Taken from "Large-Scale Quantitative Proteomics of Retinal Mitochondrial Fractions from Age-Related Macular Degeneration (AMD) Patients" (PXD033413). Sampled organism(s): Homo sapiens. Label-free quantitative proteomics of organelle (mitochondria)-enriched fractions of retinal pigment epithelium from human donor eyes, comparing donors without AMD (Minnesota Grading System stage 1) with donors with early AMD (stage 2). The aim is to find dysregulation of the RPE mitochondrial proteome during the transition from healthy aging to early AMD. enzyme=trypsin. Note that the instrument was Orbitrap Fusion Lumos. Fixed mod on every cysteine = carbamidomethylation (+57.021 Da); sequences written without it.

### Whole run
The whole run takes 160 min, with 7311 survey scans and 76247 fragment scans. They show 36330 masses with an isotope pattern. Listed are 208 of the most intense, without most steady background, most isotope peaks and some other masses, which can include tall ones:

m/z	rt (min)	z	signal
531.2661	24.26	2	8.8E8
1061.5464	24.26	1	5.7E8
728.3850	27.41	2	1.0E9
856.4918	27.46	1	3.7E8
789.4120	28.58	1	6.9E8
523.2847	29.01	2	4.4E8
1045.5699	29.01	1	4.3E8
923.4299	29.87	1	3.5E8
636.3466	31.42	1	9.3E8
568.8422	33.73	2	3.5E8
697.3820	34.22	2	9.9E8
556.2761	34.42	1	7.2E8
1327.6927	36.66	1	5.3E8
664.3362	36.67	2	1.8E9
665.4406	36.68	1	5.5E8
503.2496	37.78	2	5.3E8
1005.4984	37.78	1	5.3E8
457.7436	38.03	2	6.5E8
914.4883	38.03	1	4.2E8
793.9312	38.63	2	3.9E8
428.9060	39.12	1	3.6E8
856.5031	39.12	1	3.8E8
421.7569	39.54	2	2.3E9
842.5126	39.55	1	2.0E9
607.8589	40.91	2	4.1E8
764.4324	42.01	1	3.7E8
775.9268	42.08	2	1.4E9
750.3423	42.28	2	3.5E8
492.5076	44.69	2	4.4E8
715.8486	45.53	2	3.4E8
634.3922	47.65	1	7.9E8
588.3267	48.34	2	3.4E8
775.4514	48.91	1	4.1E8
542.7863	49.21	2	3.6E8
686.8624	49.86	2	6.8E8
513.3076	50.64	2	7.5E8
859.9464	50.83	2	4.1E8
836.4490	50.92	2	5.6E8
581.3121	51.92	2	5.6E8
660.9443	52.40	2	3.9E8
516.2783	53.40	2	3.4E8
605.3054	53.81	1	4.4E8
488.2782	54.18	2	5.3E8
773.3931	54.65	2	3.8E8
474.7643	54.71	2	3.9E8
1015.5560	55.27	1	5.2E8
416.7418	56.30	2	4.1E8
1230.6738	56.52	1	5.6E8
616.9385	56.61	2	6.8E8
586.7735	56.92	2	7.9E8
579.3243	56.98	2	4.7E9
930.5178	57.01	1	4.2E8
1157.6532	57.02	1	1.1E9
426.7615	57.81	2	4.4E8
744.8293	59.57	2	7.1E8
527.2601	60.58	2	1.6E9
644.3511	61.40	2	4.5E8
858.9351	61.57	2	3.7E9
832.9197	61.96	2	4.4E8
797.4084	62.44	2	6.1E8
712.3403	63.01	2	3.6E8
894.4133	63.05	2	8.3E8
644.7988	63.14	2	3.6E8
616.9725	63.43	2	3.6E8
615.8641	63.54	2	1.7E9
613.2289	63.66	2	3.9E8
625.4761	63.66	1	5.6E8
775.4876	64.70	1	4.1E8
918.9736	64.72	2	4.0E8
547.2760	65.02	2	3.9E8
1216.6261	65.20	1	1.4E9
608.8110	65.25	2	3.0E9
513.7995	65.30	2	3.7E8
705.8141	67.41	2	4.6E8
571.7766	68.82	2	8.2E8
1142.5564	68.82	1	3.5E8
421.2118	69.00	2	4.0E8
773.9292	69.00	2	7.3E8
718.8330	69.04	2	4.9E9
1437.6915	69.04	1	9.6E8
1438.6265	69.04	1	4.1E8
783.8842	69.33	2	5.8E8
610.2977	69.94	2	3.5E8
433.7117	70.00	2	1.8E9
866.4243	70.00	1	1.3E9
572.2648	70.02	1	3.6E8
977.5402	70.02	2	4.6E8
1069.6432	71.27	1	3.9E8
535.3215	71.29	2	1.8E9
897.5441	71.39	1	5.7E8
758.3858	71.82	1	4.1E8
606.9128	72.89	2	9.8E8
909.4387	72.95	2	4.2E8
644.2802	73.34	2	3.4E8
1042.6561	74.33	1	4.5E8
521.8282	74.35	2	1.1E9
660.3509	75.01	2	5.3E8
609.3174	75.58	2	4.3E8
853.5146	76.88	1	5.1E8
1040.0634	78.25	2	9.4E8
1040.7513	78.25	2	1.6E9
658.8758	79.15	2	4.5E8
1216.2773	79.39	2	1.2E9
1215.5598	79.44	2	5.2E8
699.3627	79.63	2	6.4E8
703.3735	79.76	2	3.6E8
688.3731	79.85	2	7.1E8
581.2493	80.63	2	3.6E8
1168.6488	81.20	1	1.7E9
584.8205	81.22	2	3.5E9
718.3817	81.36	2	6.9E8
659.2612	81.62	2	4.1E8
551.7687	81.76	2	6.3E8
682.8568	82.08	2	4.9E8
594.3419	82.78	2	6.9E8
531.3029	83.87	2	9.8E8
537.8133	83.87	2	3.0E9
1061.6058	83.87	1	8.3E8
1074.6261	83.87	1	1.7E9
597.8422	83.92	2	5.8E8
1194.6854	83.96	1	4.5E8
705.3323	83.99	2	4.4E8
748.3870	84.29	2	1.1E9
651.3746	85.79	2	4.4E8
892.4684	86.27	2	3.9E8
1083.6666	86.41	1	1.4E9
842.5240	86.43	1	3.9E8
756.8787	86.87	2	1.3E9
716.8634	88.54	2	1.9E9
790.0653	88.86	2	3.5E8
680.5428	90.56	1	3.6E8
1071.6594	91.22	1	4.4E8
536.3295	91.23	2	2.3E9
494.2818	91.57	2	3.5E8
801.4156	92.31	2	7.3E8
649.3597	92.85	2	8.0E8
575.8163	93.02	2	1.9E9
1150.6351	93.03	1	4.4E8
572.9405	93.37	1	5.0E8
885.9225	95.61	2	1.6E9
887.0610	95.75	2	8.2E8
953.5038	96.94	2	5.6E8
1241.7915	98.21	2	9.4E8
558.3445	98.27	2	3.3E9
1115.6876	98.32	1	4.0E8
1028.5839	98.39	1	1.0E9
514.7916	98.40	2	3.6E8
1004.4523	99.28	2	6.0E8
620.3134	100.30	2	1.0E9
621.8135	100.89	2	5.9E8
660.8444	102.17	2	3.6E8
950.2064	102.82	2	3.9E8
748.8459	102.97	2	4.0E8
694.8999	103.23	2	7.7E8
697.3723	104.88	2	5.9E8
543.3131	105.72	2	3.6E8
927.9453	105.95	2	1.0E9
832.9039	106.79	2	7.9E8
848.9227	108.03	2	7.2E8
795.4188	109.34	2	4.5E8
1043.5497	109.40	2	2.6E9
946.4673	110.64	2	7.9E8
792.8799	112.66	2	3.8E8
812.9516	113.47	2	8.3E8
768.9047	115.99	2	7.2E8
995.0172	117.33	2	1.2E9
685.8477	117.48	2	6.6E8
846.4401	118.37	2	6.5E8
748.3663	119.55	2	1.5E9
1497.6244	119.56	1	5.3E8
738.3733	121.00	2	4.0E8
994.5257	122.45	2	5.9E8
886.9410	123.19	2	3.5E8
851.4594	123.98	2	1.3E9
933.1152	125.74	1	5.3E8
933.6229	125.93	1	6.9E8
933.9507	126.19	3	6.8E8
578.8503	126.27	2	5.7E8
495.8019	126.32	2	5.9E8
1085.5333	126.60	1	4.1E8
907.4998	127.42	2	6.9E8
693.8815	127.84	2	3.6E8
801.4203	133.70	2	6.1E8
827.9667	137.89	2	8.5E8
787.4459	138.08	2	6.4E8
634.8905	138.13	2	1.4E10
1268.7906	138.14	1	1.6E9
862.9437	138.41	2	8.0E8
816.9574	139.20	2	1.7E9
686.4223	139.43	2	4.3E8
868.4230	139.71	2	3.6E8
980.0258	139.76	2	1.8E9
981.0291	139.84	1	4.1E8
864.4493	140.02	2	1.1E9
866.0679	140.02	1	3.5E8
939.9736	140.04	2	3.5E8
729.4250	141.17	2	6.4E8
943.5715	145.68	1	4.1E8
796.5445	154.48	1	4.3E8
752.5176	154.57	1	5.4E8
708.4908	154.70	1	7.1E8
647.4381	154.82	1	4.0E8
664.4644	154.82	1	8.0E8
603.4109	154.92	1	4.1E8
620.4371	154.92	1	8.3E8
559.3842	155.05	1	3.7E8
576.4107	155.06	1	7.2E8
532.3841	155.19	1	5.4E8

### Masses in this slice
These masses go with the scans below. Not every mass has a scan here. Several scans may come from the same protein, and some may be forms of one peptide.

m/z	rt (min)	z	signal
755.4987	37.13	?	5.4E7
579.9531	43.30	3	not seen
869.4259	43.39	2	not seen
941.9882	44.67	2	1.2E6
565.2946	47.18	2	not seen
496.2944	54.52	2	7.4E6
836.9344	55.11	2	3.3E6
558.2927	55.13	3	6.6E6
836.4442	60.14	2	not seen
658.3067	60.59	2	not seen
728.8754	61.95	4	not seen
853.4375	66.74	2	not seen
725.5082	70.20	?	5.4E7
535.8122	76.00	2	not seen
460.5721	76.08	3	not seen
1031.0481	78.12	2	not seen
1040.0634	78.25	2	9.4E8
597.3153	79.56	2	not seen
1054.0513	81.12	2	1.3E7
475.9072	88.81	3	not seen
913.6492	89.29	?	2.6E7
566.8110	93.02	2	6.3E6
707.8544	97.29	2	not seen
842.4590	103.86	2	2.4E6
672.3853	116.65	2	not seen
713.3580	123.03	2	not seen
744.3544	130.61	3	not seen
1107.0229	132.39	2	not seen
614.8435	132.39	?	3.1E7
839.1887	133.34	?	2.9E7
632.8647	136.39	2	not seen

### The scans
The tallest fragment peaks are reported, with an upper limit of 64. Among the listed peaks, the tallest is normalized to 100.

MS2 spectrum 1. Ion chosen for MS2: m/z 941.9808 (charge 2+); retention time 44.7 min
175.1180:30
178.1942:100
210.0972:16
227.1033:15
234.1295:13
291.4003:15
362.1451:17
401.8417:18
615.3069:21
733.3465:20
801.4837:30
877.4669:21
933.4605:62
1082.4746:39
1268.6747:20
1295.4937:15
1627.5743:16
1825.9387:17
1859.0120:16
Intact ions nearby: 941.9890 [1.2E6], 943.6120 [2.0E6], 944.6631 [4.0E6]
Peptide call: LRDTEHSQDLESALIR, 0.60
Protein: Rootletin (CROCC, Q5TZA2), if the peptide is right
Fragment annotation: [(933.4605, "p-17(2+)"), (1082.4746, "b9"), (175.1180, "y1"), (801.4837, "y7"), (615.3069, "b5"), (1268.6747, "y11")]

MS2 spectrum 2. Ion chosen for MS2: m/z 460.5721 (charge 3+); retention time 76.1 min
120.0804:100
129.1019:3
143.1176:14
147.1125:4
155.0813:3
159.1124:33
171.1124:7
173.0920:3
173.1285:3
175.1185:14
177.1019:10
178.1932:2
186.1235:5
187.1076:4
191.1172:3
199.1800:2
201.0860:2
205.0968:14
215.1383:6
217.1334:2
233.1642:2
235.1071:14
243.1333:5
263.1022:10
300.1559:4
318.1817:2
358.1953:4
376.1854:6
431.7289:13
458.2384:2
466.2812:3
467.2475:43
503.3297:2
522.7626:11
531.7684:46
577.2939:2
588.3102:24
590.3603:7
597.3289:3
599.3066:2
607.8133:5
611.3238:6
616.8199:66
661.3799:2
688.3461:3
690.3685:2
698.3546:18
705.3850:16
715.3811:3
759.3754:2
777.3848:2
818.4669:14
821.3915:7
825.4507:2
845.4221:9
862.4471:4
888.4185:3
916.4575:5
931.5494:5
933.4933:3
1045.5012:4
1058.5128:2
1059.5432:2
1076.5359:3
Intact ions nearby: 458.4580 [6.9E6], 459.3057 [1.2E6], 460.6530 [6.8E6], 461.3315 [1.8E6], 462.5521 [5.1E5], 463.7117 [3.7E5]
Peptide call: FGLEAFSD[Dehydrated]SLRR, 0.65; FGLEAFSDS[Dehydrated]LRR, 0.15
Same sequence; the site is what is uncertain.
Protein: Retinol dehydrogenase 5 (RDH5, Q92781)
Fragment annotation for the first candidate: [(120.0804, "imm. F"), (616.8199, "y11(2+)"), (531.7684, "y9(2+)"), (467.2475, "y8(2+)"), (588.3102, "y10(2+)"), (698.3546, "y6-17"), (205.0968, "b2"), (143.1176, "int GL-28"), (175.1185, "y1"), (235.1071, "int FS"), (431.7289, "y7(2+)"), (522.7626, "y9-18(2+)"), (177.1019, "a2"), (845.4221, "y7-17"), (171.1124, "int GL"), (215.1383, "int LE-28"), (611.3238, "y5-17"), (916.4575, "y8-17"), (607.8133, "y11-18(2+)"), (243.1333, "int LE"), (358.1953, "y6(2+)"), (300.1559, "int GLE"), (862.4471, "y7"), (1045.5012, "y9-17"), (933.4933, "y8"), (173.0920, "int EA-28"), (715.3811, "y6"), (458.2384, "y8-18(2+)"), (201.0860, "int EA"), (318.1817, "b3")]

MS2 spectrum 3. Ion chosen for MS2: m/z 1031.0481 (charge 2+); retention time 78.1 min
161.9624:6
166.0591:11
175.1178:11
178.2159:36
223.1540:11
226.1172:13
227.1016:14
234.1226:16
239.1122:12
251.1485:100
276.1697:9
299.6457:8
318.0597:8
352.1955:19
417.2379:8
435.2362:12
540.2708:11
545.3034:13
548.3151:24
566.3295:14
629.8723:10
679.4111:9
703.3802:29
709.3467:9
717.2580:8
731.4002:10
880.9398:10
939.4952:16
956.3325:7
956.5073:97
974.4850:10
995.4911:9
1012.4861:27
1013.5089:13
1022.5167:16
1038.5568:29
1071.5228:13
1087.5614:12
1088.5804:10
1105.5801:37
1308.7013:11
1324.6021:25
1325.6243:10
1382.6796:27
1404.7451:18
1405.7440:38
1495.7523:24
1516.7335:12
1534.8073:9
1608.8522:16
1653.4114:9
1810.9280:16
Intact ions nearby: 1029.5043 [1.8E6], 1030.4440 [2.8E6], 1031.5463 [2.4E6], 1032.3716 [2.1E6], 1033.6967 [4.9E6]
Peptide call: LHTTLLD[Dehydrated]ITDPQSVQQAAK, 0.55; LHTTLLDIT[Dehydrated]DPQSVQQAAK, 0.20; LHTTLLDITD[Dehydrated]PQSVQQAAK, 0.10
Same sequence; the site is what is uncertain.
Protein: Retinol dehydrogenase 5 (RDH5, Q92781)
Fragment annotation for the first candidate: [(251.1485, "b2"), (956.5073, "y9"), (1105.5801, "b10"), (1382.6796, "y13"), (548.3151, "b5-18"), (1495.7523, "y14"), (352.1955, "b3"), (1608.8522, "y15"), (939.4952, "y9-17"), (1022.5167, "p-17(2+)"), (1810.9280, "y17"), (566.3295, "b5"), (226.1172, "int PQ"), (545.3034, "y5"), (1071.5228, "y10"), (1087.5614, "b10-18"), (435.2362, "b4-18"), (239.1122, "int HT"), (540.2708, "int PQSVQ"), (223.1540, "a2"), (731.4002, "y7"), (974.4850, "y18(2+)"), (679.4111, "b6"), (417.2379, "y4")]

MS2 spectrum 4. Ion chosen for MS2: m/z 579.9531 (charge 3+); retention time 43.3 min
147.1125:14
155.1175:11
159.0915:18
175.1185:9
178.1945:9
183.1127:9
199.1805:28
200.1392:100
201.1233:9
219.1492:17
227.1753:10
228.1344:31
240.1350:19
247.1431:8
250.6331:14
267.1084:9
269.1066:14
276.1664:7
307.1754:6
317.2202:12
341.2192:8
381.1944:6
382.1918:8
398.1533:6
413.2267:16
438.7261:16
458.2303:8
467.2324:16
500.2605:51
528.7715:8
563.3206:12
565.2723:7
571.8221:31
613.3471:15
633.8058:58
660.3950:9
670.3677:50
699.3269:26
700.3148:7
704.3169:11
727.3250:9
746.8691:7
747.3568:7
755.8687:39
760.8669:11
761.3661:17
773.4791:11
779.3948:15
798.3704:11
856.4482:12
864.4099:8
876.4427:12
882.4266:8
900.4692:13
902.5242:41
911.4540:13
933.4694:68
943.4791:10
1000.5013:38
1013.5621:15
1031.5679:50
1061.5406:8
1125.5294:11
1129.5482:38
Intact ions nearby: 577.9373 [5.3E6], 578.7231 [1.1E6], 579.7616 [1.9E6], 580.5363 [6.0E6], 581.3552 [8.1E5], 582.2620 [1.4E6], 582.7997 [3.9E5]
Peptide call: NIIMHEGSWGISHTR, 0.99
Protein: GPI ethanolamine phosphate transferase 1 (PIGN, O95427)
Fragment annotation: [(200.1392, "a2"), (633.8058, "y11(2+)"), (500.2605, "y4"), (670.3677, "y6"), (755.8687, "y13(2+)"), (1129.5482, "y10"), (1000.5013, "y9"), (228.1344, "b2"), (199.1805, "int II-28"), (699.3269, "y12(2+)"), (159.0915, "imm. W"), (413.2267, "y3"), (613.3471, "y5"), (250.6331, "y4(2+)"), (269.1066, "int MH"), (856.4482, "y7"), (1125.5294, "b10"), (943.4791, "y8"), (227.1753, "int II"), (183.1127, "int IS-18"), (201.1233, "int IS"), (175.1185, "y1"), (267.1084, "int HE"), (382.1918, "int IMH"), (882.4266, "b8"), (341.2192, "b3"), (864.4099, "b8-18"), (747.3568, "y13-17(2+)"), (746.8691, "y13-18(2+)"), (565.2723, "y10(2+)"), (276.1664, "y2"), (398.1533, "int MHE"), (307.1754, "y5(2+)")]

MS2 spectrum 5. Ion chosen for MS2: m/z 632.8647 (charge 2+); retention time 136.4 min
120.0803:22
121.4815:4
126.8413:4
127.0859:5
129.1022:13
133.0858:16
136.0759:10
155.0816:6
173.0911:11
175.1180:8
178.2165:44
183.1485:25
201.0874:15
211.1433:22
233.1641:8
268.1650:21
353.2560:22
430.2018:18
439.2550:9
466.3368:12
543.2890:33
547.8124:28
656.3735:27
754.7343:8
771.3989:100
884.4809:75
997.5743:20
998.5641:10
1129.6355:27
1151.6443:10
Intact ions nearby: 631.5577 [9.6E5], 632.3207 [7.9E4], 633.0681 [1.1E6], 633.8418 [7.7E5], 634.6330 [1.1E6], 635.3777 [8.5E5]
Peptide call: LGPLLDILAD[Dehydrated]SR, 0.70; LGPLLDILADS[Dehydrated]R, 0.20
Same sequence; the site is what is uncertain.
Protein: Mannosyl-oligosaccharide glucosidase (MOGS, Q13724)
Fragment annotation for the first candidate: [(771.3989, "y7"), (884.4809, "y8"), (543.2890, "y5"), (547.8124, "y10(2+)"), (656.3735, "y6"), (183.1485, "int PL-28"), (211.1433, "int PL"), (268.1650, "b3"), (997.5743, "y9"), (430.2018, "y4"), (1151.6443, "y11"), (439.2550, "int PLLD"), (175.1180, "y1"), (155.0816, "int GP"), (127.0859, "int GP-28")]

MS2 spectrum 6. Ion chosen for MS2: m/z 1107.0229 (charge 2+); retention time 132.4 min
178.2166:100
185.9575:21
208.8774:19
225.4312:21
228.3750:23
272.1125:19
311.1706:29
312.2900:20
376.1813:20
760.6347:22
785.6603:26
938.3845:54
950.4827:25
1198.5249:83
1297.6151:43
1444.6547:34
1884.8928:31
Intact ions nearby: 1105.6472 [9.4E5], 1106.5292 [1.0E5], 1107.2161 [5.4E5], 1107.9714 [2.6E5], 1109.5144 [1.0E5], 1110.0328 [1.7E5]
Peptide call: QSLPASNAFVFITGCD[Dehydrated]SGFGR, 0.25; QSLPASNAFVFIT[Dehydrated]GCDSGFGR, 0.10; QSLPASNAFVFITGCDS[Dehydrated]GFGR, 0.05
Same sequence; the site is what is uncertain.
Protein: Retinol dehydrogenase 5 (RDH5, Q92781), if the peptide is right
Fragment annotation for the first candidate: [(1198.5249, "y11"), (938.3845, "y9"), (1297.6151, "y12"), (1444.6547, "y13"), (1884.8928, "y18"), (311.1706, "b3-18")]

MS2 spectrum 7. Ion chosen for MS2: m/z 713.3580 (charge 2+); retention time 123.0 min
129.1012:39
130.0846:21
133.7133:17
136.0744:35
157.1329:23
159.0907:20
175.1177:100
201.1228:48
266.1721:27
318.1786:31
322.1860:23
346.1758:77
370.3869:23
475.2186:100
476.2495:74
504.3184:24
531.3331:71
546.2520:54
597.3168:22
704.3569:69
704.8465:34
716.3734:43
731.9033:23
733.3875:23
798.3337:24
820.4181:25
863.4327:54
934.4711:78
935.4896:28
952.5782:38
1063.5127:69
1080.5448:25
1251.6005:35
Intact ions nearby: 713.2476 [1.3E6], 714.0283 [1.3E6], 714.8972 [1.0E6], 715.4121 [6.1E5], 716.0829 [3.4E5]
Peptide call: [Formyl]-FGLEAFSDSLRR, 0.90
Protein: Retinol dehydrogenase 5 (RDH5, Q92781)
Fragment annotation: [(475.2186, "b4"), (175.1177, "y1"), (934.4711, "y8-17"), (346.1758, "b3"), (476.2495, "y8(2+)"), (531.3331, "y4"), (704.3569, "p-18(2+)"), (1063.5127, "y9-17"), (863.4327, "y7-17"), (546.2520, "b5"), (201.1228, "int SL"), (716.3734, "y6-17"), (1251.6005, "b11"), (704.8465, "p-17(2+)"), (318.1786, "a3"), (1080.5448, "y9"), (733.3875, "y6"), (597.3168, "y10(2+)")]

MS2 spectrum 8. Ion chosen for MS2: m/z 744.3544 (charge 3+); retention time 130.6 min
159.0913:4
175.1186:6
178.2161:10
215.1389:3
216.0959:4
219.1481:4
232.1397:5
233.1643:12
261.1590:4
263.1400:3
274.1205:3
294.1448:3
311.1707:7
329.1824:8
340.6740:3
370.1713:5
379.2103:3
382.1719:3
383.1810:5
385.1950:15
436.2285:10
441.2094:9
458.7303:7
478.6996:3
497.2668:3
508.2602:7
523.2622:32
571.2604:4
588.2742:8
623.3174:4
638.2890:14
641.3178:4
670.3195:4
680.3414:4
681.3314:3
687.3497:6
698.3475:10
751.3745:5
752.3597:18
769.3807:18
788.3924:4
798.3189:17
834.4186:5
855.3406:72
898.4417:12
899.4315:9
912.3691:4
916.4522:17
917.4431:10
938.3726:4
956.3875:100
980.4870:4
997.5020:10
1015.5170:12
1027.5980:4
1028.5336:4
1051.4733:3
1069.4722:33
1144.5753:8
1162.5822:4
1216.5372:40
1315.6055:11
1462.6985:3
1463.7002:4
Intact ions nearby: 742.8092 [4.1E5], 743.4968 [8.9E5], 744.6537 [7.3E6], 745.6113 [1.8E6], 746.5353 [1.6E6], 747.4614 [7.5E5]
Peptide call: QSLPASNAFVFITGCDSGFGR, 0.99
Protein: Retinol dehydrogenase 5 (RDH5, Q92781)
Fragment annotation: [(956.3875, "y9"), (855.3406, "y8"), (1216.5372, "y11"), (1069.4722, "y10"), (523.2622, "y5"), (769.3807, "b8"), (752.3597, "b8-17"), (916.4522, "b9"), (798.3189, "y7"), (638.2890, "y6"), (898.4417, "b9-18"), (233.1643, "int FI-28"), (1015.5170, "b10"), (1315.6055, "y12"), (698.3475, "b7"), (436.2285, "y4"), (997.5020, "b10-18"), (899.4315, "b9-17"), (441.2094, "int PASNA"), (588.2742, "int PASNAF"), (1144.5753, "b11-18"), (329.1824, "b3"), (311.1707, "b3-18"), (175.1186, "y1"), (751.3745, "b8-18"), (232.1397, "y2"), (370.1713, "int PASN"), (1162.5822, "b11"), (261.1590, "int FI"), (938.3726, "y9-18"), (680.3414, "b7-18"), (216.0959, "b2"), (379.2103, "y3"), (1051.4733, "y10-18"), (497.2668, "b5"), (478.6996, "y9(2+)"), (215.1389, "int IT")]

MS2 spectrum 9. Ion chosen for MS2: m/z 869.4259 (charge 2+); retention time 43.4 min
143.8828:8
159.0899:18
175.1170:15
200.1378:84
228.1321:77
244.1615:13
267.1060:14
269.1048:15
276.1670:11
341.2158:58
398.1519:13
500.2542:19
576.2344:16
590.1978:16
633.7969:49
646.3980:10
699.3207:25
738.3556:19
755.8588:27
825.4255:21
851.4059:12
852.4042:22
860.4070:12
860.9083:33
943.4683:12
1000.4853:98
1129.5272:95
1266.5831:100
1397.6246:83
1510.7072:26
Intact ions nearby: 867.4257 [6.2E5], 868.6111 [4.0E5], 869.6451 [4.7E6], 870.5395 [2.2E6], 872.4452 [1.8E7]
The same neutral mass as scan 4, at another charge and at about the same time. Shared peaks include scan 4's y2, y4, y8, y9, y10, y11(2+), y12(2+) and y13(2+).
Peptide call: NIIMHEGSWGISHTR, 0.99
Protein: GPI ethanolamine phosphate transferase 1 (PIGN, O95427)
Fragment annotation: [(1266.5831, "y11"), (1000.4853, "y9"), (1129.5272, "y10"), (200.1378, "a2"), (1397.6246, "y12"), (228.1321, "b2"), (341.2158, "b3"), (633.7969, "y11(2+)"), (860.9083, "p-17(2+)"), (755.8588, "y13(2+)"), (1510.7072, "y13"), (699.3207, "y12(2+)"), (738.3556, "b6"), (500.2542, "y4"), (159.0899, "imm. W"), (269.1048, "int MH"), (175.1170, "y1"), (267.1060, "int HE"), (943.4683, "y8"), (860.4070, "p-18(2+)"), (276.1670, "y2")]

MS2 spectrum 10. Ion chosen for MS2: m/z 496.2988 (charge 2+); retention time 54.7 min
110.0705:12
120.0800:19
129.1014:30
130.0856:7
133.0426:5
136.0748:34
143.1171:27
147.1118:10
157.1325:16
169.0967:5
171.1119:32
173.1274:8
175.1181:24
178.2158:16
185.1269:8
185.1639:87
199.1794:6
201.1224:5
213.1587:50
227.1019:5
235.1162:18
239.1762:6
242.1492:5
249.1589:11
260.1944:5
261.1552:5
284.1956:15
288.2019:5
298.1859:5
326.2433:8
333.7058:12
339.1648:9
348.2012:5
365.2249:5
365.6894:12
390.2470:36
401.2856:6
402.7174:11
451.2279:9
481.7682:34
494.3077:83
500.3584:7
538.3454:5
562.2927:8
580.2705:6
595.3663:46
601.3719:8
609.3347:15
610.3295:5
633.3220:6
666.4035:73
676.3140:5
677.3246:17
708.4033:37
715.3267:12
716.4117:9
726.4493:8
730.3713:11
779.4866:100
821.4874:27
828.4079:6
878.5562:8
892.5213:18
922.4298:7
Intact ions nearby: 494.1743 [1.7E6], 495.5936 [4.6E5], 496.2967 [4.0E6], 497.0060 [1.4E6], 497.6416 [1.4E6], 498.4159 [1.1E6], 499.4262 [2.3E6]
Peptide call: VALVNGKYK, 0.99
Protein: Isoform 3 of Zinc finger CCCH-type antiviral protein 1 (ZC3HAV1, Q7Z2W4-3)
Fragment annotation: [(708.4033, "y6"), (136.0748, "imm. Y"), (171.1119, "b2"), (129.1014, "y1-18"), (143.1171, "a2"), (821.4874, "y7"), (892.5213, "y8"), (284.1956, "b3"), (609.3347, "y5"), (147.1118, "y1"), (130.0856, "y1-17")]
Probable second peptide in the scan: LVIAGHLLR/2 at m/z 496.32, with y1 175.1181, b2 213.1587, y2 288.2019, b3 326.2433, y3 401.2856, y4 538.3454, y5 595.3663, y6 666.4035, y7 779.4866, y8 878.5562

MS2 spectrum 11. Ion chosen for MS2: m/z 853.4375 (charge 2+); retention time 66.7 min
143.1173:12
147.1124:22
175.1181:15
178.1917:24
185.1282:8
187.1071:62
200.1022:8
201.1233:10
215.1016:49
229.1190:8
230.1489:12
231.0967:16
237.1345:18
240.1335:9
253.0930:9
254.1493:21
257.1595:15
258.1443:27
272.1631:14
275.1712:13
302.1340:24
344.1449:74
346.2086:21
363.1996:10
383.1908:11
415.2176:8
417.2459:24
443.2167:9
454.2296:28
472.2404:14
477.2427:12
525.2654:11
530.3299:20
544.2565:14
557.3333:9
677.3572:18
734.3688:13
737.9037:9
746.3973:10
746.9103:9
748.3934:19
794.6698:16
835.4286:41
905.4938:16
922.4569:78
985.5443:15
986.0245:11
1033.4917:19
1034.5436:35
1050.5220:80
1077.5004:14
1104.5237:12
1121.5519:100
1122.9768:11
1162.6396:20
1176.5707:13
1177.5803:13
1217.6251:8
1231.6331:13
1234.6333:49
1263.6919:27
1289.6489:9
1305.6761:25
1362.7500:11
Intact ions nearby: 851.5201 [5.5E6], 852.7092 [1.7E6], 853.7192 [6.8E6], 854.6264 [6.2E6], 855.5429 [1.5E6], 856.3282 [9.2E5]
Peptide call: GLTEALAQSSASLNSTR, 0.99
Protein: Rootletin (CROCC, Q5TZA2)
Fragment annotation: [(1121.5519, "y11"), (1050.5220, "y10"), (922.4569, "y9"), (1234.6333, "y12"), (835.4286, "y8"), (454.2296, "b5-18"), (1305.6761, "y13"), (302.1340, "int TEA"), (254.1493, "b3-18"), (1033.4917, "y10-17"), (748.3934, "y7"), (677.3572, "y6"), (231.0967, "int TE"), (175.1181, "y1"), (472.2404, "b5"), (272.1631, "b3"), (1104.5237, "y11-17"), (143.1173, "a2"), (477.2427, "y4"), (383.1908, "b4-18"), (201.1233, "int SL"), (363.1996, "y3"), (415.2176, "int LTEA"), (185.1282, "int AL"), (200.1022, "int AQ"), (1217.6251, "y12-17")]

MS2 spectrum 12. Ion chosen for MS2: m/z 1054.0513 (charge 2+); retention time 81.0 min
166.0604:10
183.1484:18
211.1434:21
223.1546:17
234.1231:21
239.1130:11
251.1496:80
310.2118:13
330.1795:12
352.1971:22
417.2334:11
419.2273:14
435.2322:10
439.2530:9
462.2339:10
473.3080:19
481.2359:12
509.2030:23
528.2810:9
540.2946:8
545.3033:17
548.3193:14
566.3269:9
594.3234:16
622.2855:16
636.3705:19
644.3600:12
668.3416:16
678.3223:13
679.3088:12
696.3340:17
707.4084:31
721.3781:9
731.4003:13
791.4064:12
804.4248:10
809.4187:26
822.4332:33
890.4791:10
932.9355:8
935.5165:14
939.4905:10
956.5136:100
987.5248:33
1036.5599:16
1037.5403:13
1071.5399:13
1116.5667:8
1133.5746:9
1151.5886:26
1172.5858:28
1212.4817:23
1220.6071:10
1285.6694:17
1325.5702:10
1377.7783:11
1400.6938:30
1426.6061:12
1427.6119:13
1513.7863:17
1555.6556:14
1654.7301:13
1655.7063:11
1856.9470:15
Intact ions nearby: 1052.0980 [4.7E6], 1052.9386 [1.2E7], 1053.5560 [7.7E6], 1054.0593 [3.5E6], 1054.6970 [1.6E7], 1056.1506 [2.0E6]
Peptide call: LHTT[Formyl]LLDITDPQSVQQAAK, 0.80
Protein: Retinol dehydrogenase 5 (RDH5, Q92781), if the peptide is right
Fragment annotation: [(956.5136, "y9"), (251.1496, "b2"), (822.4332, "b7"), (707.4084, "b6"), (1400.6938, "y13"), (1172.5858, "y11"), (1151.5886, "b10"), (352.1971, "b3"), (545.3033, "y5"), (1513.7863, "y14"), (223.1546, "a2"), (1285.6694, "y12"), (1036.5599, "b9"), (594.3234, "b5"), (1856.9470, "y17"), (935.5165, "b8"), (1071.5399, "y10"), (731.4003, "y7"), (481.2359, "b4"), (239.1130, "int HT"), (804.4248, "b7-18"), (939.4905, "y9-17"), (566.3269, "a5"), (528.2810, "y5-17"), (1133.5746, "b10-18")]

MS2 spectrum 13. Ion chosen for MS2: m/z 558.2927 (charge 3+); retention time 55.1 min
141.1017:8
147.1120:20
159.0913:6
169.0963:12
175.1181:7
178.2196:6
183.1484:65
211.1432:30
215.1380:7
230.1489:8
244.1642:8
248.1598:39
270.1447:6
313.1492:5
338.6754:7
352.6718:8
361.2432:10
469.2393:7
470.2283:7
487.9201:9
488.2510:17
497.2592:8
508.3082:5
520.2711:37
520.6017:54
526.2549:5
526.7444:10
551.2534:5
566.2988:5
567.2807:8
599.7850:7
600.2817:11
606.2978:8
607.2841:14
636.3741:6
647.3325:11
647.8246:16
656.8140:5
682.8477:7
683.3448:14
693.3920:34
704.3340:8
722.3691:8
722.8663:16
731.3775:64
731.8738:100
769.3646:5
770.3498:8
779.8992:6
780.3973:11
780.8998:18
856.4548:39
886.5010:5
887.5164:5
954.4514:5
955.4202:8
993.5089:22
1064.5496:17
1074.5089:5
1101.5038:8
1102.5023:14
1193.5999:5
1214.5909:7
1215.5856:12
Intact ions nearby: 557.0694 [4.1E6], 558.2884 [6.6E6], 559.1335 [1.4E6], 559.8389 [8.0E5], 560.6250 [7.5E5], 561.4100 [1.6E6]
Peptide call: LPPATQ[Deamidated]AHYGGAFLTK, 0.98
Protein: Retinol dehydrogenase 5 (RDH5, Q92781)
Fragment annotation: [(731.8738, "y14(2+)"), (183.1484, "a2"), (520.6017, "y15(3+)"), (248.1598, "y2"), (856.4548, "y8"), (693.3920, "y7"), (211.1432, "b2"), (993.5089, "y9"), (147.1120, "y1"), (780.8998, "y15(2+) iso1"), (1064.5496, "y10"), (488.2510, "y9-18(2+)"), (647.8246, "y12(2+)"), (722.8663, "y14-18(2+)"), (607.2841, "int PATQ[Deamidated]AH"), (683.3448, "y13(2+)"), (169.0963, "int PA"), (780.3973, "y15(2+)"), (361.2432, "y3"), (497.2592, "y9(2+)"), (141.1017, "int PA-28"), (230.1489, "y2-18"), (215.1380, "int LT"), (270.1447, "int PAT"), (636.3741, "y6"), (656.8140, "b13(2+)"), (508.3082, "y4"), (1193.5999, "y11")]

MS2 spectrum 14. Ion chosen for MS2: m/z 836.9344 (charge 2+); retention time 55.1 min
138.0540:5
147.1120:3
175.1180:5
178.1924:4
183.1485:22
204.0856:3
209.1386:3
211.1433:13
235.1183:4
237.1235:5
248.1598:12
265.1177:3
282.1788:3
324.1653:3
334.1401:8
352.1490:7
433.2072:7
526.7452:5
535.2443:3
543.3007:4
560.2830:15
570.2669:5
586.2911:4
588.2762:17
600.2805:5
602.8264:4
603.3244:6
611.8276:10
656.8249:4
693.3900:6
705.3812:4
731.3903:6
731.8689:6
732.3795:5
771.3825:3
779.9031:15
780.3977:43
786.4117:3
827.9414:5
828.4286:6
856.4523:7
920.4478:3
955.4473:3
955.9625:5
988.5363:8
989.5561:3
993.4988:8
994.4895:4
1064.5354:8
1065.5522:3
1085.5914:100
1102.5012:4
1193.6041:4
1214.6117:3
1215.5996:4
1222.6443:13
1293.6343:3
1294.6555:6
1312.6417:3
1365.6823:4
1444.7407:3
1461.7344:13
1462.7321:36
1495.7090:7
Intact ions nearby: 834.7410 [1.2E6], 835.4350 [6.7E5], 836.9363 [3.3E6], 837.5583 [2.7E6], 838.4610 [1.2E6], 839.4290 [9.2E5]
Same neutral mass as scan 13, at another charge and at about the same time. Shared peaks include that scan's y2, y7, y8, y9, y10, y11, y14(2+) and y15(2+).
Peptide call: LPPATQ[Deamidated]AHYGGAFLTK, 0.98
Protein: Retinol dehydrogenase 5 (RDH5, Q92781)
Fragment annotation: [(780.3977, "y15(2+)"), (1462.7321, "y14"), (183.1485, "a2"), (211.1433, "b2"), (248.1598, "y2"), (1064.5354, "y10"), (993.4988, "y9"), (856.4523, "y8"), (828.4286, "p-17(2+)"), (731.8689, "y14(2+)"), (1294.6555, "y12"), (693.3900, "y7"), (827.9414, "p-18(2+)"), (656.8249, "b13(2+)"), (1193.6041, "y11"), (1365.6823, "y13"), (1312.6417, "b13"), (1444.7407, "y14-18"), (147.1120, "y1"), (771.3825, "y15-18(2+)")]

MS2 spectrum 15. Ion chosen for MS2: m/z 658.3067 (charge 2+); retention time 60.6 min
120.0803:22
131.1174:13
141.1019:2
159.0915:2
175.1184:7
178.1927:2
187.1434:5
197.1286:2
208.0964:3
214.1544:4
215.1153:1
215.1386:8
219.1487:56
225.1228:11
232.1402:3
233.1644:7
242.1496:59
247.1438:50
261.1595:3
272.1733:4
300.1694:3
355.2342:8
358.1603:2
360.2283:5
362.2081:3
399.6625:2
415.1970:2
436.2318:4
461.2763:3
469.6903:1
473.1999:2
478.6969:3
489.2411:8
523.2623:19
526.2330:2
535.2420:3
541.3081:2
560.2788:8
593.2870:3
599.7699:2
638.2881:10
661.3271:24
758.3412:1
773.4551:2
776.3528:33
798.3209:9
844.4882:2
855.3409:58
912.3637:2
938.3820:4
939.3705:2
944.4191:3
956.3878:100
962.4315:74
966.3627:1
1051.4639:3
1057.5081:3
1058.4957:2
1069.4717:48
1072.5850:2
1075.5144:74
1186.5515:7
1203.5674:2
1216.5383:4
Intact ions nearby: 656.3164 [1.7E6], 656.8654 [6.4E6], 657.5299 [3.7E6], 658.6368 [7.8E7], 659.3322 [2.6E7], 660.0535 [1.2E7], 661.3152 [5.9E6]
Compared with scan 8, this peptide measures about 915.44 Da lighter. The peaks in common include scan 8's y5, y6, y7, y8, y9, y9(2+), y10 and y11. Shifted by that mass: that scan's b11 to 247.1438 (b2 here).
Peptide call: VFITGCDSGFGR, 0.99
Protein: Retinol dehydrogenase 5 (RDH5, Q92781)
Fragment annotation: [(956.3878, "y9"), (855.3409, "y8"), (219.1487, "a2"), (247.1438, "b2"), (1069.4717, "y10"), (120.0803, "imm. F"), (523.2623, "y5"), (638.2881, "y6"), (798.3209, "y7"), (215.1386, "int IT"), (233.1644, "int FI-28"), (175.1184, "y1"), (360.2283, "b3"), (187.1434, "int IT-28"), (1216.5383, "y11"), (436.2318, "y4"), (938.3820, "y9-18"), (461.2763, "b4"), (535.2420, "y10(2+)"), (232.1402, "y2"), (261.1595, "int FI"), (1051.4639, "y10-18"), (478.6969, "y9(2+)"), (362.2081, "int FIT"), (197.1286, "int IT-18"), (939.3705, "y9-17"), (599.7699, "y11-18(2+)"), (526.2330, "y10-18(2+)"), (399.6625, "y7(2+)"), (215.1153, "y2-17"), (469.6903, "y9-18(2+)")]

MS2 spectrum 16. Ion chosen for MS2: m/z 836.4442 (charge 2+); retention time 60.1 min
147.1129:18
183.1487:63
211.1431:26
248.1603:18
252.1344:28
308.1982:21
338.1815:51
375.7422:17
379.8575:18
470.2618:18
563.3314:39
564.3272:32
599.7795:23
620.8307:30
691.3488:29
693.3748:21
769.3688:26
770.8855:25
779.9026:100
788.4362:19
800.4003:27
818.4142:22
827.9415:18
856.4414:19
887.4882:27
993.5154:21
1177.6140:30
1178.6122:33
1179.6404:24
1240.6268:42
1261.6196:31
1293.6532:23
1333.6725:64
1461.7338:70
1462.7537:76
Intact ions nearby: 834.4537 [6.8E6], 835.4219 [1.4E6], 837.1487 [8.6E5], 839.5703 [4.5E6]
Against scan 14, this peptide measures about 0.98 Da lighter. The peaks in common include that scan's b2, y1, y2, y8 and y9. Moved by the same mass, divided by the ion's charge: scan 14's y12 to 1293.6532, y14 to 1461.7338, y15(2+) to 779.9026.
Peptide call: LPPATQAHYGGAFLTK, 0.99
Protein: Retinol dehydrogenase 5 (RDH5, Q92781)
Fragment annotation: [(779.9026, "y15(2+)"), (1461.7338, "y14"), (183.1487, "a2"), (211.1431, "b2"), (770.8855, "y15-18(2+)"), (1293.6532, "y12"), (993.5154, "y9"), (308.1982, "b3"), (856.4414, "y8"), (827.9415, "p-17(2+)"), (147.1129, "y1"), (248.1603, "y2")]

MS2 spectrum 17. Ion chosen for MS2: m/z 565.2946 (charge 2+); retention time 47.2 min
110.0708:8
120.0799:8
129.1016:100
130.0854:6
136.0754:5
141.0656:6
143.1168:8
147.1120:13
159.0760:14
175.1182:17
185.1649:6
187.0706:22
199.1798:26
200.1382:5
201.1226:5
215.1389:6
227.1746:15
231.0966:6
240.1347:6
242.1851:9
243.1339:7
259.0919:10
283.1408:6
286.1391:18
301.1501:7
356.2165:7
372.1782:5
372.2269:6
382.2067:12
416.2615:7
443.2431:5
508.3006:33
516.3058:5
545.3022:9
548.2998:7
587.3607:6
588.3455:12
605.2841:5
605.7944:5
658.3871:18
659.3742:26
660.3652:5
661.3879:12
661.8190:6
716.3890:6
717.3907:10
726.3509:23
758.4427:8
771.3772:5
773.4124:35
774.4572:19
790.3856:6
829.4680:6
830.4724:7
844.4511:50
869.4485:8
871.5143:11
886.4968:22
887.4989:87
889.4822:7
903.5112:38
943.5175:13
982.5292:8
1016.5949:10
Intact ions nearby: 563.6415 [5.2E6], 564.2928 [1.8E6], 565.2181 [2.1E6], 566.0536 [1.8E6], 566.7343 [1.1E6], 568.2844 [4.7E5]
Peptide call: GEVADLELQR, 0.99
Protein: Rootletin (CROCC, Q5TZA2)
Fragment annotation: [(844.4511, "y7"), (773.4124, "y6"), (187.0706, "b2"), (658.3871, "y5"), (286.1391, "b3"), (175.1182, "y1"), (159.0760, "a2"), (943.5175, "y8"), (545.3022, "y4"), (356.2165, "int LEL"), (416.2615, "y3")]

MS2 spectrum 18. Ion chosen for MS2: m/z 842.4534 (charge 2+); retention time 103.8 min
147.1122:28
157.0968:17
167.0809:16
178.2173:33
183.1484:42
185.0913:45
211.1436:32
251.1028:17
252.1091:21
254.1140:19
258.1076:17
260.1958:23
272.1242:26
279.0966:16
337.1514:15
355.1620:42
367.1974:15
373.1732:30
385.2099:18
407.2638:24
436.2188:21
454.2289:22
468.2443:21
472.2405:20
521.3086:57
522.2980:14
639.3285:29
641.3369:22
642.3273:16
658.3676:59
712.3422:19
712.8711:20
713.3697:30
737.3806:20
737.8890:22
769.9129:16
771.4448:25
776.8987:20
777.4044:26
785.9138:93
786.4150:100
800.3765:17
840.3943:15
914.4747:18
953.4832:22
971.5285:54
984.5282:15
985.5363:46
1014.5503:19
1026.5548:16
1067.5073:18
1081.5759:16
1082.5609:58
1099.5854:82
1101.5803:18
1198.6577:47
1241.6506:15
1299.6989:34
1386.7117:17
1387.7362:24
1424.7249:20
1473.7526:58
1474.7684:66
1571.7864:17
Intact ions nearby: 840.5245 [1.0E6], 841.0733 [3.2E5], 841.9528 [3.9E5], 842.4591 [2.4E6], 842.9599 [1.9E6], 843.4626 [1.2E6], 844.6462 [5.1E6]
Peptide call: IPSSTVQEALHNFLK, 0.99
Protein: Regulator of microtubule dynamics protein 2 (RMDN2, Q96LZ7)
Fragment annotation: [(786.4150, "y14(2+) iso1"), (785.9138, "y14(2+)"), (1099.5854, "y9"), (1474.7684, "y13 iso1"), (658.3676, "y5"), (1473.7526, "y13"), (1082.5609, "y9-17"), (521.3086, "y4"), (971.5285, "y8"), (1198.6577, "y10"), (185.0913, "int PS"), (183.1484, "a2"), (1299.6989, "y11"), (211.1436, "b2"), (713.3697, "b7"), (373.1732, "int PSST"), (639.3285, "b12(2+)"), (147.1122, "y1"), (777.4044, "y14-17(2+)"), (272.1242, "int PSS"), (771.4448, "y6"), (407.2638, "y3"), (260.1958, "y2"), (641.3369, "y5-17"), (737.8890, "y13(2+) iso1"), (468.2443, "b5-18"), (252.1091, "int HN"), (1424.7249, "b13"), (776.8987, "y14-18(2+)"), (712.8711, "b13(2+)"), (472.2405, "int PSSTV"), (737.3806, "y13(2+)"), (254.1140, "int PSS-18"), (385.2099, "b4"), (1386.7117, "y12"), (157.0968, "int PS-28"), (258.1076, "int QE"), (167.0809, "int PS-18"), (1026.5548, "b10"), (1081.5759, "y9-18"), (367.1974, "b4-18")]

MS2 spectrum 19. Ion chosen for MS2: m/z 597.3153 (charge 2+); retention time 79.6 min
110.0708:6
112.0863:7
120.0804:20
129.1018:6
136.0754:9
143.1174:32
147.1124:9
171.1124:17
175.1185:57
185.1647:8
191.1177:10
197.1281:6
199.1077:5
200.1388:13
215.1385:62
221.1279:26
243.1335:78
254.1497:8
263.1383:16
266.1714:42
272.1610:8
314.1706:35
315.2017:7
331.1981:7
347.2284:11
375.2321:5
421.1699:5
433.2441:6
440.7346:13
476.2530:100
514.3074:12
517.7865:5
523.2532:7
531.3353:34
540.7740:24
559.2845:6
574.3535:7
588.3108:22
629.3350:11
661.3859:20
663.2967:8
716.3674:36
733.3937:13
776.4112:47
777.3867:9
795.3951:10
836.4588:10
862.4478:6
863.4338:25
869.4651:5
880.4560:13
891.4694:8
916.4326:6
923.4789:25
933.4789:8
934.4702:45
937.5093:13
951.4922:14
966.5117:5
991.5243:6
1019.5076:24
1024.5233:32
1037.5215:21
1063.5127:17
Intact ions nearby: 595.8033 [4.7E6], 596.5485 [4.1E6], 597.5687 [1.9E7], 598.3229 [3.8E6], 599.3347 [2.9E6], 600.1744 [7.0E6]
Compared with scan 7, this peptide measures about 232.09 Da lighter. Recurring here: scan 7's y1, y4, y6 and y8(2+). Shifted by that mass: that scan's b4 to 243.1335 (b2 here), b5 to 314.1706 (b3 here), b11 to 1019.5076 (b9 here).
Peptide call: LEAFSDSLRR, 0.99
Protein: Retinol dehydrogenase 5 (RDH5, Q92781)
Fragment annotation: [(476.2530, "y8(2+)"), (243.1335, "b2"), (215.1385, "a2"), (175.1185, "y1"), (934.4702, "y8-17"), (716.3674, "y6-17"), (314.1706, "b3"), (531.3353, "y4"), (863.4338, "y7-17"), (1019.5076, "b9"), (540.7740, "y9(2+)"), (588.3108, "p-18(2+)"), (120.0804, "imm. F"), (1063.5127, "y9-17"), (951.4922, "y8"), (733.3937, "y6"), (440.7346, "y7(2+)"), (880.4560, "y7"), (514.3074, "y4-17"), (629.3350, "y5-17"), (663.2967, "b6"), (112.0863, "imm. R-17"), (991.5243, "a9"), (862.4478, "y7-18"), (421.1699, "int AFSD")]

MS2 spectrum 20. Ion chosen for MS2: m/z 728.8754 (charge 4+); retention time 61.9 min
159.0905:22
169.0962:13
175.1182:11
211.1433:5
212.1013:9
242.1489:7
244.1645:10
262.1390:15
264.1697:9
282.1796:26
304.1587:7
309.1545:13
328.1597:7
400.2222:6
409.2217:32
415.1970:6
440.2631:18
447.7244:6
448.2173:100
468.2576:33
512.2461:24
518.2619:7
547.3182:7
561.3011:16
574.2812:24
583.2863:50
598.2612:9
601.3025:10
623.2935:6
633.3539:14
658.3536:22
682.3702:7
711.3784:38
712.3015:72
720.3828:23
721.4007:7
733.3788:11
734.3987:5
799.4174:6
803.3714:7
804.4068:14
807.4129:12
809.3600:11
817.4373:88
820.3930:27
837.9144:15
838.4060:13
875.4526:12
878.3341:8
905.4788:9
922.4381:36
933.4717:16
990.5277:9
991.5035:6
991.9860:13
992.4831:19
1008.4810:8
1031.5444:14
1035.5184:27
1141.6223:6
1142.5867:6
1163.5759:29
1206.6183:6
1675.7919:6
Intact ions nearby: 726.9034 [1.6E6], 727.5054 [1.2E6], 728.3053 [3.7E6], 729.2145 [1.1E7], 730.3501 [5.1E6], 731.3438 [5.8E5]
Peptide call: [Gln->pyro-Glu]-QTFTHNPLLQPGKDNPPNIPSSSSKPK, 0.99
Protein: Mitochondrial inner membrane protein OXA1L (OXA1L, Q15070)
Fragment annotation: [(817.4373, "y8"), (712.3015, "b6"), (922.4381, "b8"), (409.2217, "y8(2+)"), (1163.5759, "b10"), (1035.5184, "b9"), (574.2812, "int PSSSSK"), (512.2461, "int PGKDN"), (720.3828, "y7"), (992.4831, "b18(2+) iso1"), (837.9144, "b15(2+)"), (633.3539, "y6"), (991.9860, "b18(2+)"), (309.1545, "int NPP"), (875.4526, "y17(2+)"), (809.3600, "b7"), (244.1645, "y2"), (598.2612, "b5"), (518.2619, "b9(2+)"), (799.4174, "y8-18"), (400.2222, "y8-18(2+)"), (1141.6223, "y11"), (734.3987, "y21(3+)")]

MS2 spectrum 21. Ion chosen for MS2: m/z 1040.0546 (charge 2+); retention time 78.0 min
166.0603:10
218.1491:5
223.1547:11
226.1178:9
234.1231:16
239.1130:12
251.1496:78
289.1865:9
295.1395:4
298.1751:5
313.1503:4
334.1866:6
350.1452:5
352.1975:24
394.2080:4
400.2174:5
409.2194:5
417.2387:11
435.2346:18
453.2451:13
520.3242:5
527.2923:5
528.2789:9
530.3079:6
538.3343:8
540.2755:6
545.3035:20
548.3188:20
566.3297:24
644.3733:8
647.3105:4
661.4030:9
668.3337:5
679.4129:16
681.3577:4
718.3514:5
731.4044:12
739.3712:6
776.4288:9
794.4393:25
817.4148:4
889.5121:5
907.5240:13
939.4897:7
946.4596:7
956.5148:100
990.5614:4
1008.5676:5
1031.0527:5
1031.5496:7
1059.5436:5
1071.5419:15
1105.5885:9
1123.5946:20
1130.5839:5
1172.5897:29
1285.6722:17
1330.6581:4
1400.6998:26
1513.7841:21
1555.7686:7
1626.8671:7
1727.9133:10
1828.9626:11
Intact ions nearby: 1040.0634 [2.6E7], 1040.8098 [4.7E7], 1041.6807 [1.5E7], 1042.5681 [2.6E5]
Peptide call: LHTTLLDITDPQSVQQAAK, 0.99
Protein: Retinol dehydrogenase 5 (RDH5, Q92781)
Fragment annotation: [(956.5148, "y9"), (251.1496, "b2"), (1172.5897, "y11"), (1400.6998, "y13"), (794.4393, "b7"), (566.3297, "b5"), (352.1975, "b3"), (1513.7841, "y14"), (545.3035, "y5"), (548.3188, "b5-18"), (1123.5946, "b10"), (435.2346, "b4-18"), (1285.6722, "y12"), (679.4129, "b6"), (1071.5419, "y10"), (453.2451, "b4"), (907.5240, "b8"), (731.4044, "y7"), (239.1130, "int HT"), (1828.9626, "y17"), (223.1547, "a2"), (1727.9133, "y16"), (528.2789, "y5-17"), (776.4288, "b7-18"), (1105.5885, "b10-18"), (661.4030, "b6-18"), (226.1178, "int PQ"), (289.1865, "y3"), (538.3343, "a5"), (644.3733, "y6"), (939.4897, "y9-17"), (1626.8671, "y15"), (1031.5496, "p-17(2+)"), (540.2755, "int PQSVQ"), (334.1866, "b3-18"), (218.1491, "y2"), (1008.5676, "b9"), (889.5121, "b8-18"), (1031.0527, "p-18(2+)"), (668.3337, "int PQSVQQ"), (400.2174, "y4-17"), (313.1503, "int PQS"), (295.1395, "int PQS-18"), (990.5614, "b9-18")]

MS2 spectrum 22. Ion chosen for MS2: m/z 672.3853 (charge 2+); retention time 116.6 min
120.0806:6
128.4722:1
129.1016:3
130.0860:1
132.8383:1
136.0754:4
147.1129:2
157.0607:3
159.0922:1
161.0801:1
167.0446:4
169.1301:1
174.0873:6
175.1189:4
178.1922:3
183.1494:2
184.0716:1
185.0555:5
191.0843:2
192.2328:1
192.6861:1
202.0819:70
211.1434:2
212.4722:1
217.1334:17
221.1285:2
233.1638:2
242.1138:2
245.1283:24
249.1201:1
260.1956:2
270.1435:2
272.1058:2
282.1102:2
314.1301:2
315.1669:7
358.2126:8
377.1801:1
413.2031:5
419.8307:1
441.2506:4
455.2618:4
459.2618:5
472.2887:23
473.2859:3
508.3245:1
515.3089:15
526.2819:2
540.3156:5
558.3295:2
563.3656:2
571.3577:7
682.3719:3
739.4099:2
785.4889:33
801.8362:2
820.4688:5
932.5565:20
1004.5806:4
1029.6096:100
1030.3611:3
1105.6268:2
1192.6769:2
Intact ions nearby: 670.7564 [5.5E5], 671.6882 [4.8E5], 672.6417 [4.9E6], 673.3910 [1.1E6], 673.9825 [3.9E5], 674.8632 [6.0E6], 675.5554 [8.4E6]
Peptide call: SNIPFITVPLSR, 0.99
Protein: Delta-1-pyrroline-5-carboxylate synthase (ALDH18A1, P54886)
Fragment annotation: [(1029.6096, "y9"), (202.0819, "b2"), (785.4889, "y7"), (245.1283, "int PF"), (472.2887, "y4"), (932.5565, "y8"), (217.1334, "int PF-28"), (515.3089, "y9(2+)"), (358.2126, "y3-17"), (571.3577, "y5"), (315.1669, "b3"), (120.0806, "imm. F"), (174.0873, "a2"), (185.0555, "b2-17"), (459.2618, "int PFIT"), (175.1189, "y1"), (455.2618, "y4-17"), (183.1494, "int IP-28"), (211.1434, "int IP"), (558.3295, "int PFITV"), (184.0716, "b2-18")]

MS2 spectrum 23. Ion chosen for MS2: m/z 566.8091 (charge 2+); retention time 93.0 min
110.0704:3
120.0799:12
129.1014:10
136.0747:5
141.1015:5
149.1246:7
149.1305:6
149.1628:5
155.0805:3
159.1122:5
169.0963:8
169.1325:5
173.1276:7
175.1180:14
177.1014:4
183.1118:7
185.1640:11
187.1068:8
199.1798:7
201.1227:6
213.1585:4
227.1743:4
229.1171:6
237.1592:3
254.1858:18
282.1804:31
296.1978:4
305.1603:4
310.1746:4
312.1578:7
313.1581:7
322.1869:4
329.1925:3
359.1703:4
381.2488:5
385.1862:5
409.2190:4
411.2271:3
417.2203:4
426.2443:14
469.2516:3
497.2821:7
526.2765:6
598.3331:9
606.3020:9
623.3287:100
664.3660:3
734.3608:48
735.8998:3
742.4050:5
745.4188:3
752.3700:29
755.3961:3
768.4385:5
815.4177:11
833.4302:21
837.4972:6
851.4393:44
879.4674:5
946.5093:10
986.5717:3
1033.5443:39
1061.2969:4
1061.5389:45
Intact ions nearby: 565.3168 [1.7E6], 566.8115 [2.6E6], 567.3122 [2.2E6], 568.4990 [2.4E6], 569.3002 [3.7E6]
Peptide call: VSIVE[Dehydrated]PGFFR, 0.25
Protein: Retinol dehydrogenase 5 (RDH5, Q92781), if the peptide is right
Fragment annotation: [(623.3287, "y5"), (734.3608, "y6"), (1033.5443, "y9"), (282.1804, "b3-18"), (833.4302, "y7"), (175.1180, "y1"), (120.0799, "imm. F"), (185.1640, "int IV-28"), (815.4177, "y7-18"), (946.5093, "y8"), (606.3020, "y5-17"), (169.0963, "b2-18"), (187.1068, "b2"), (183.1118, "int SI-18"), (173.1276, "int SI-28"), (526.2765, "y4"), (201.1227, "int SI"), (381.2488, "b4-18"), (159.1122, "a2"), (417.2203, "y7(2+)"), (322.1869, "y2"), (213.1585, "int IV"), (359.1703, "y6-17(2+)"), (305.1603, "y2-17"), (155.0805, "int PG"), (664.3660, "b7"), (469.2516, "y3")]

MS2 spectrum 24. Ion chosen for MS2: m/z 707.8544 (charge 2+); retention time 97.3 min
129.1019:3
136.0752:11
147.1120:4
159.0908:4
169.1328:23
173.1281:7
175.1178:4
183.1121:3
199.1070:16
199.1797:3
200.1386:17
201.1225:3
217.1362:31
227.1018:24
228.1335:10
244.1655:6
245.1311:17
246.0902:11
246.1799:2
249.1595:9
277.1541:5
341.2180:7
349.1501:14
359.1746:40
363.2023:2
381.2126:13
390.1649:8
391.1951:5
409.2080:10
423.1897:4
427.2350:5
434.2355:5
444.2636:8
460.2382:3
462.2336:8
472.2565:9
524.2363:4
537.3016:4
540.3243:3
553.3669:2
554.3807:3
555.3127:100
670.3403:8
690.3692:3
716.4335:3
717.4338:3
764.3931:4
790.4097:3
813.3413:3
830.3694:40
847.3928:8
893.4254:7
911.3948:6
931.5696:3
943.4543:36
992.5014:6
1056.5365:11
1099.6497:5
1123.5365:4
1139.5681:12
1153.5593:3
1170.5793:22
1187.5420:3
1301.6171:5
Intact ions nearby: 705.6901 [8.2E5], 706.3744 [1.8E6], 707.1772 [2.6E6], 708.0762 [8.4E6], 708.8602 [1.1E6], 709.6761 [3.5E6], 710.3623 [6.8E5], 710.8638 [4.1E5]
Peptide call: IMNLICDPD[Dehydrated]LTK, 0.60; IMNLICDPDLT[Dehydrated]K, 0.25
Same sequence; the site is what is uncertain.
Protein: Retinol dehydrogenase 5 (RDH5, Q92781)
Fragment annotation for the first candidate: [(555.3127, "y5"), (359.1746, "b3"), (830.3694, "y7"), (943.4543, "y8"), (217.1362, "a2"), (1170.5793, "y10"), (245.1311, "b2"), (200.1386, "int NL-28"), (246.0902, "int MN"), (1056.5365, "y9"), (409.2080, "int PD[Dehydrated]LT"), (228.1335, "int NL"), (472.2565, "b4"), (670.3403, "y6"), (444.2636, "a4"), (341.2180, "int NLI"), (1301.6171, "y11"), (147.1120, "y1"), (423.1897, "int DPD[Dehydrated]L"), (537.3016, "y5-18"), (1153.5593, "y10-17"), (129.1019, "y1-18"), (813.3413, "y7-17")]

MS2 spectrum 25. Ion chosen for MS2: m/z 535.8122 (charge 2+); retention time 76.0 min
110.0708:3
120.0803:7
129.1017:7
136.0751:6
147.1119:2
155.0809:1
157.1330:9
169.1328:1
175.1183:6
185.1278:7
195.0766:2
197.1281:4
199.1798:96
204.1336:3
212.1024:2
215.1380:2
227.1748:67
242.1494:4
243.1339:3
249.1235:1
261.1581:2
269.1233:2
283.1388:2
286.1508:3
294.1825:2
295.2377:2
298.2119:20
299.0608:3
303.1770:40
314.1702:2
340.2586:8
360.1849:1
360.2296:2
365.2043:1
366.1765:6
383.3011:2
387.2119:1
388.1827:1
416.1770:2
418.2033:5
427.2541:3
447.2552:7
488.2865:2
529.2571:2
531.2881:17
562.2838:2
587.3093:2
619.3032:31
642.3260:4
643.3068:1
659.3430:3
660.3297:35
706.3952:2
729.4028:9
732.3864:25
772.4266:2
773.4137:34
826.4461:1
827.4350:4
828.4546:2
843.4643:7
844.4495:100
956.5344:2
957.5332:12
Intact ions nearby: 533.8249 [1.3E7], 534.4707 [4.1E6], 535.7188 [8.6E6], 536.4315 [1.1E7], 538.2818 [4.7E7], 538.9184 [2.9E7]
Peptide call: LLALQ[Deamidated]LDQR, 0.99
Protein: Retinol dehydrogenase 5 (RDH5, Q92781)
Fragment annotation: [(844.4495, "y7"), (199.1798, "a2"), (227.1748, "b2"), (303.1770, "y2"), (660.3297, "y5"), (773.4137, "y6"), (298.2119, "b3"), (531.2881, "y4"), (957.5332, "y8"), (157.1330, "int LA-28"), (185.1278, "int LA"), (175.1183, "y1"), (418.2033, "y3"), (427.2541, "int LALQ[Deamidated]"), (243.1339, "int LQ[Deamidated]"), (286.1508, "y2-17"), (314.1702, "int ALQ[Deamidated]"), (215.1380, "int LQ[Deamidated]-28"), (826.4461, "y7-18"), (643.3068, "y5-17"), (387.2119, "y6(2+)")]

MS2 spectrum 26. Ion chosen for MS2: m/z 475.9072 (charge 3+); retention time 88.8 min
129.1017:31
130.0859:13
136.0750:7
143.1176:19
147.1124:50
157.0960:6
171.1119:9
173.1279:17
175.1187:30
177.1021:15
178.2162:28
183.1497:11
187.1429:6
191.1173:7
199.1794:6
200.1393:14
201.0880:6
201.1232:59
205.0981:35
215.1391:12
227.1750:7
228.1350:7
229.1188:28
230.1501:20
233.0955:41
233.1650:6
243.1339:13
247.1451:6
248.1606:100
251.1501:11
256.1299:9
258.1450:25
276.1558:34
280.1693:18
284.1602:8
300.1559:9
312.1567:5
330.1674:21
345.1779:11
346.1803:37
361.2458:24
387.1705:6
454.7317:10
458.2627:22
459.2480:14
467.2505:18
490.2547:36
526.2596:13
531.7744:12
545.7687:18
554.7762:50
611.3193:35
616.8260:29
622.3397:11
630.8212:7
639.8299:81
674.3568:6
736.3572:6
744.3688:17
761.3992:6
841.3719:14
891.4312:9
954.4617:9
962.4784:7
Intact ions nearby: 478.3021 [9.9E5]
Peptide call: FGLEAFSDS[Formyl]LRR, 0.80
Protein: Retinol dehydrogenase 5 (RDH5, Q92781), if the peptide is right
Fragment annotation: [(639.8299, "y11(2+)"), (554.7762, "y9(2+)"), (490.2547, "y8(2+)"), (611.3193, "y10(2+)"), (205.0981, "b2"), (175.1187, "y1"), (545.7687, "y9-18(2+)"), (280.1693, "y4(2+)"), (744.3688, "y6-17"), (177.1021, "a2"), (454.7317, "y7(2+)"), (891.4312, "y7-17"), (300.1559, "int GLE"), (962.4784, "y8-17"), (630.8212, "y11-18(2+)"), (761.3992, "y6"), (674.3568, "y5")]

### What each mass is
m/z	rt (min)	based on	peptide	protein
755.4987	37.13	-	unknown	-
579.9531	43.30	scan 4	NIIMHEGSWGISHTR	PIGN
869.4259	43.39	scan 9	NIIMHEGSWGISHTR	PIGN
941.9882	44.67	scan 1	LRDTEHSQDLESALIR (uncertain)	CROCC, if the peptide is right
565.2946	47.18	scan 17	GEVADLELQR	CROCC
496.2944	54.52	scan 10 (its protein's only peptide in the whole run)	VALVNGKYK	ZC3HAV1 (rests on one peptide)
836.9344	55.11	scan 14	LPPATQ[Deamidated]AHYGGAFLTK	RDH5
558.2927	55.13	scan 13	LPPATQ[Deamidated]AHYGGAFLTK	RDH5
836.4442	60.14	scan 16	LPPATQAHYGGAFLTK	RDH5
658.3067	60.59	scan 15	VFITGCDSGFGR	RDH5
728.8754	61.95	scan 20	[Gln->pyro-Glu]-QTFTHNPLLQPGKDNPPNIPSSSSKPK	OXA1L
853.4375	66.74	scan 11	GLTEALAQSSASLNSTR	CROCC
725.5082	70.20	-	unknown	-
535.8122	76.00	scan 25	LLALQ[Deamidated]LDQR	RDH5
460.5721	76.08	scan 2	FGLEAFSD[Dehydrated]SLRR (site uncertain)	RDH5
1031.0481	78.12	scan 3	LHTTLLD[Dehydrated]ITDPQSVQQAAK (site uncertain)	RDH5
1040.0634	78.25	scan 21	LHTTLLDITDPQSVQQAAK	RDH5
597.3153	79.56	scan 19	LEAFSDSLRR	RDH5
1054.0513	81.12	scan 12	LHTT[Formyl]LLDITDPQSVQQAAK (uncertain)	RDH5, if the peptide is right
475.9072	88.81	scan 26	FGLEAFSDS[Formyl]LRR (uncertain)	RDH5, if the peptide is right
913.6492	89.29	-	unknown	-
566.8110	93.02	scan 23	VSIVE[Dehydrated]PGFFR (only a guess)	RDH5, if the peptide is right
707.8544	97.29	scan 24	IMNLICDPD[Dehydrated]LTK (site uncertain)	RDH5
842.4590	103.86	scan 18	IPSSTVQEALHNFLK	RMDN2
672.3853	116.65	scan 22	SNIPFITVPLSR	ALDH18A1
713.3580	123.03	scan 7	[Formyl]-FGLEAFSDSLRR	RDH5
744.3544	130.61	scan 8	QSLPASNAFVFITGCDSGFGR	RDH5
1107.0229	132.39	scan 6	QSLPASNAFVFITGCD[Dehydrated]SGFGR (only a guess)	RDH5, if the peptide is right
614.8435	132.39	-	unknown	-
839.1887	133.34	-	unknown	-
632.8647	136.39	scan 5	LGPLLDILAD[Dehydrated]SR (site uncertain)	MOGS

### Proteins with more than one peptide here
- Scans 2, 3, 7, 8, 13, 14, 15, 16, 19, 21, 24 and 25: 8 peptides of Retinol dehydrogenase 5 (RDH5, Q92781). These scans cover residues 22-51, 76-94, 180-191, 229-244 and 252-263 of its 318 residues. Scans 6, 12, 23 and 26 may belong here too.
- Scans 11 and 17: 2 peptides of Rootletin (CROCC, Q5TZA2). These scans cover residues 1730-1746 and 1796-1805 of its 2017 residues. Scan 1 may belong here too.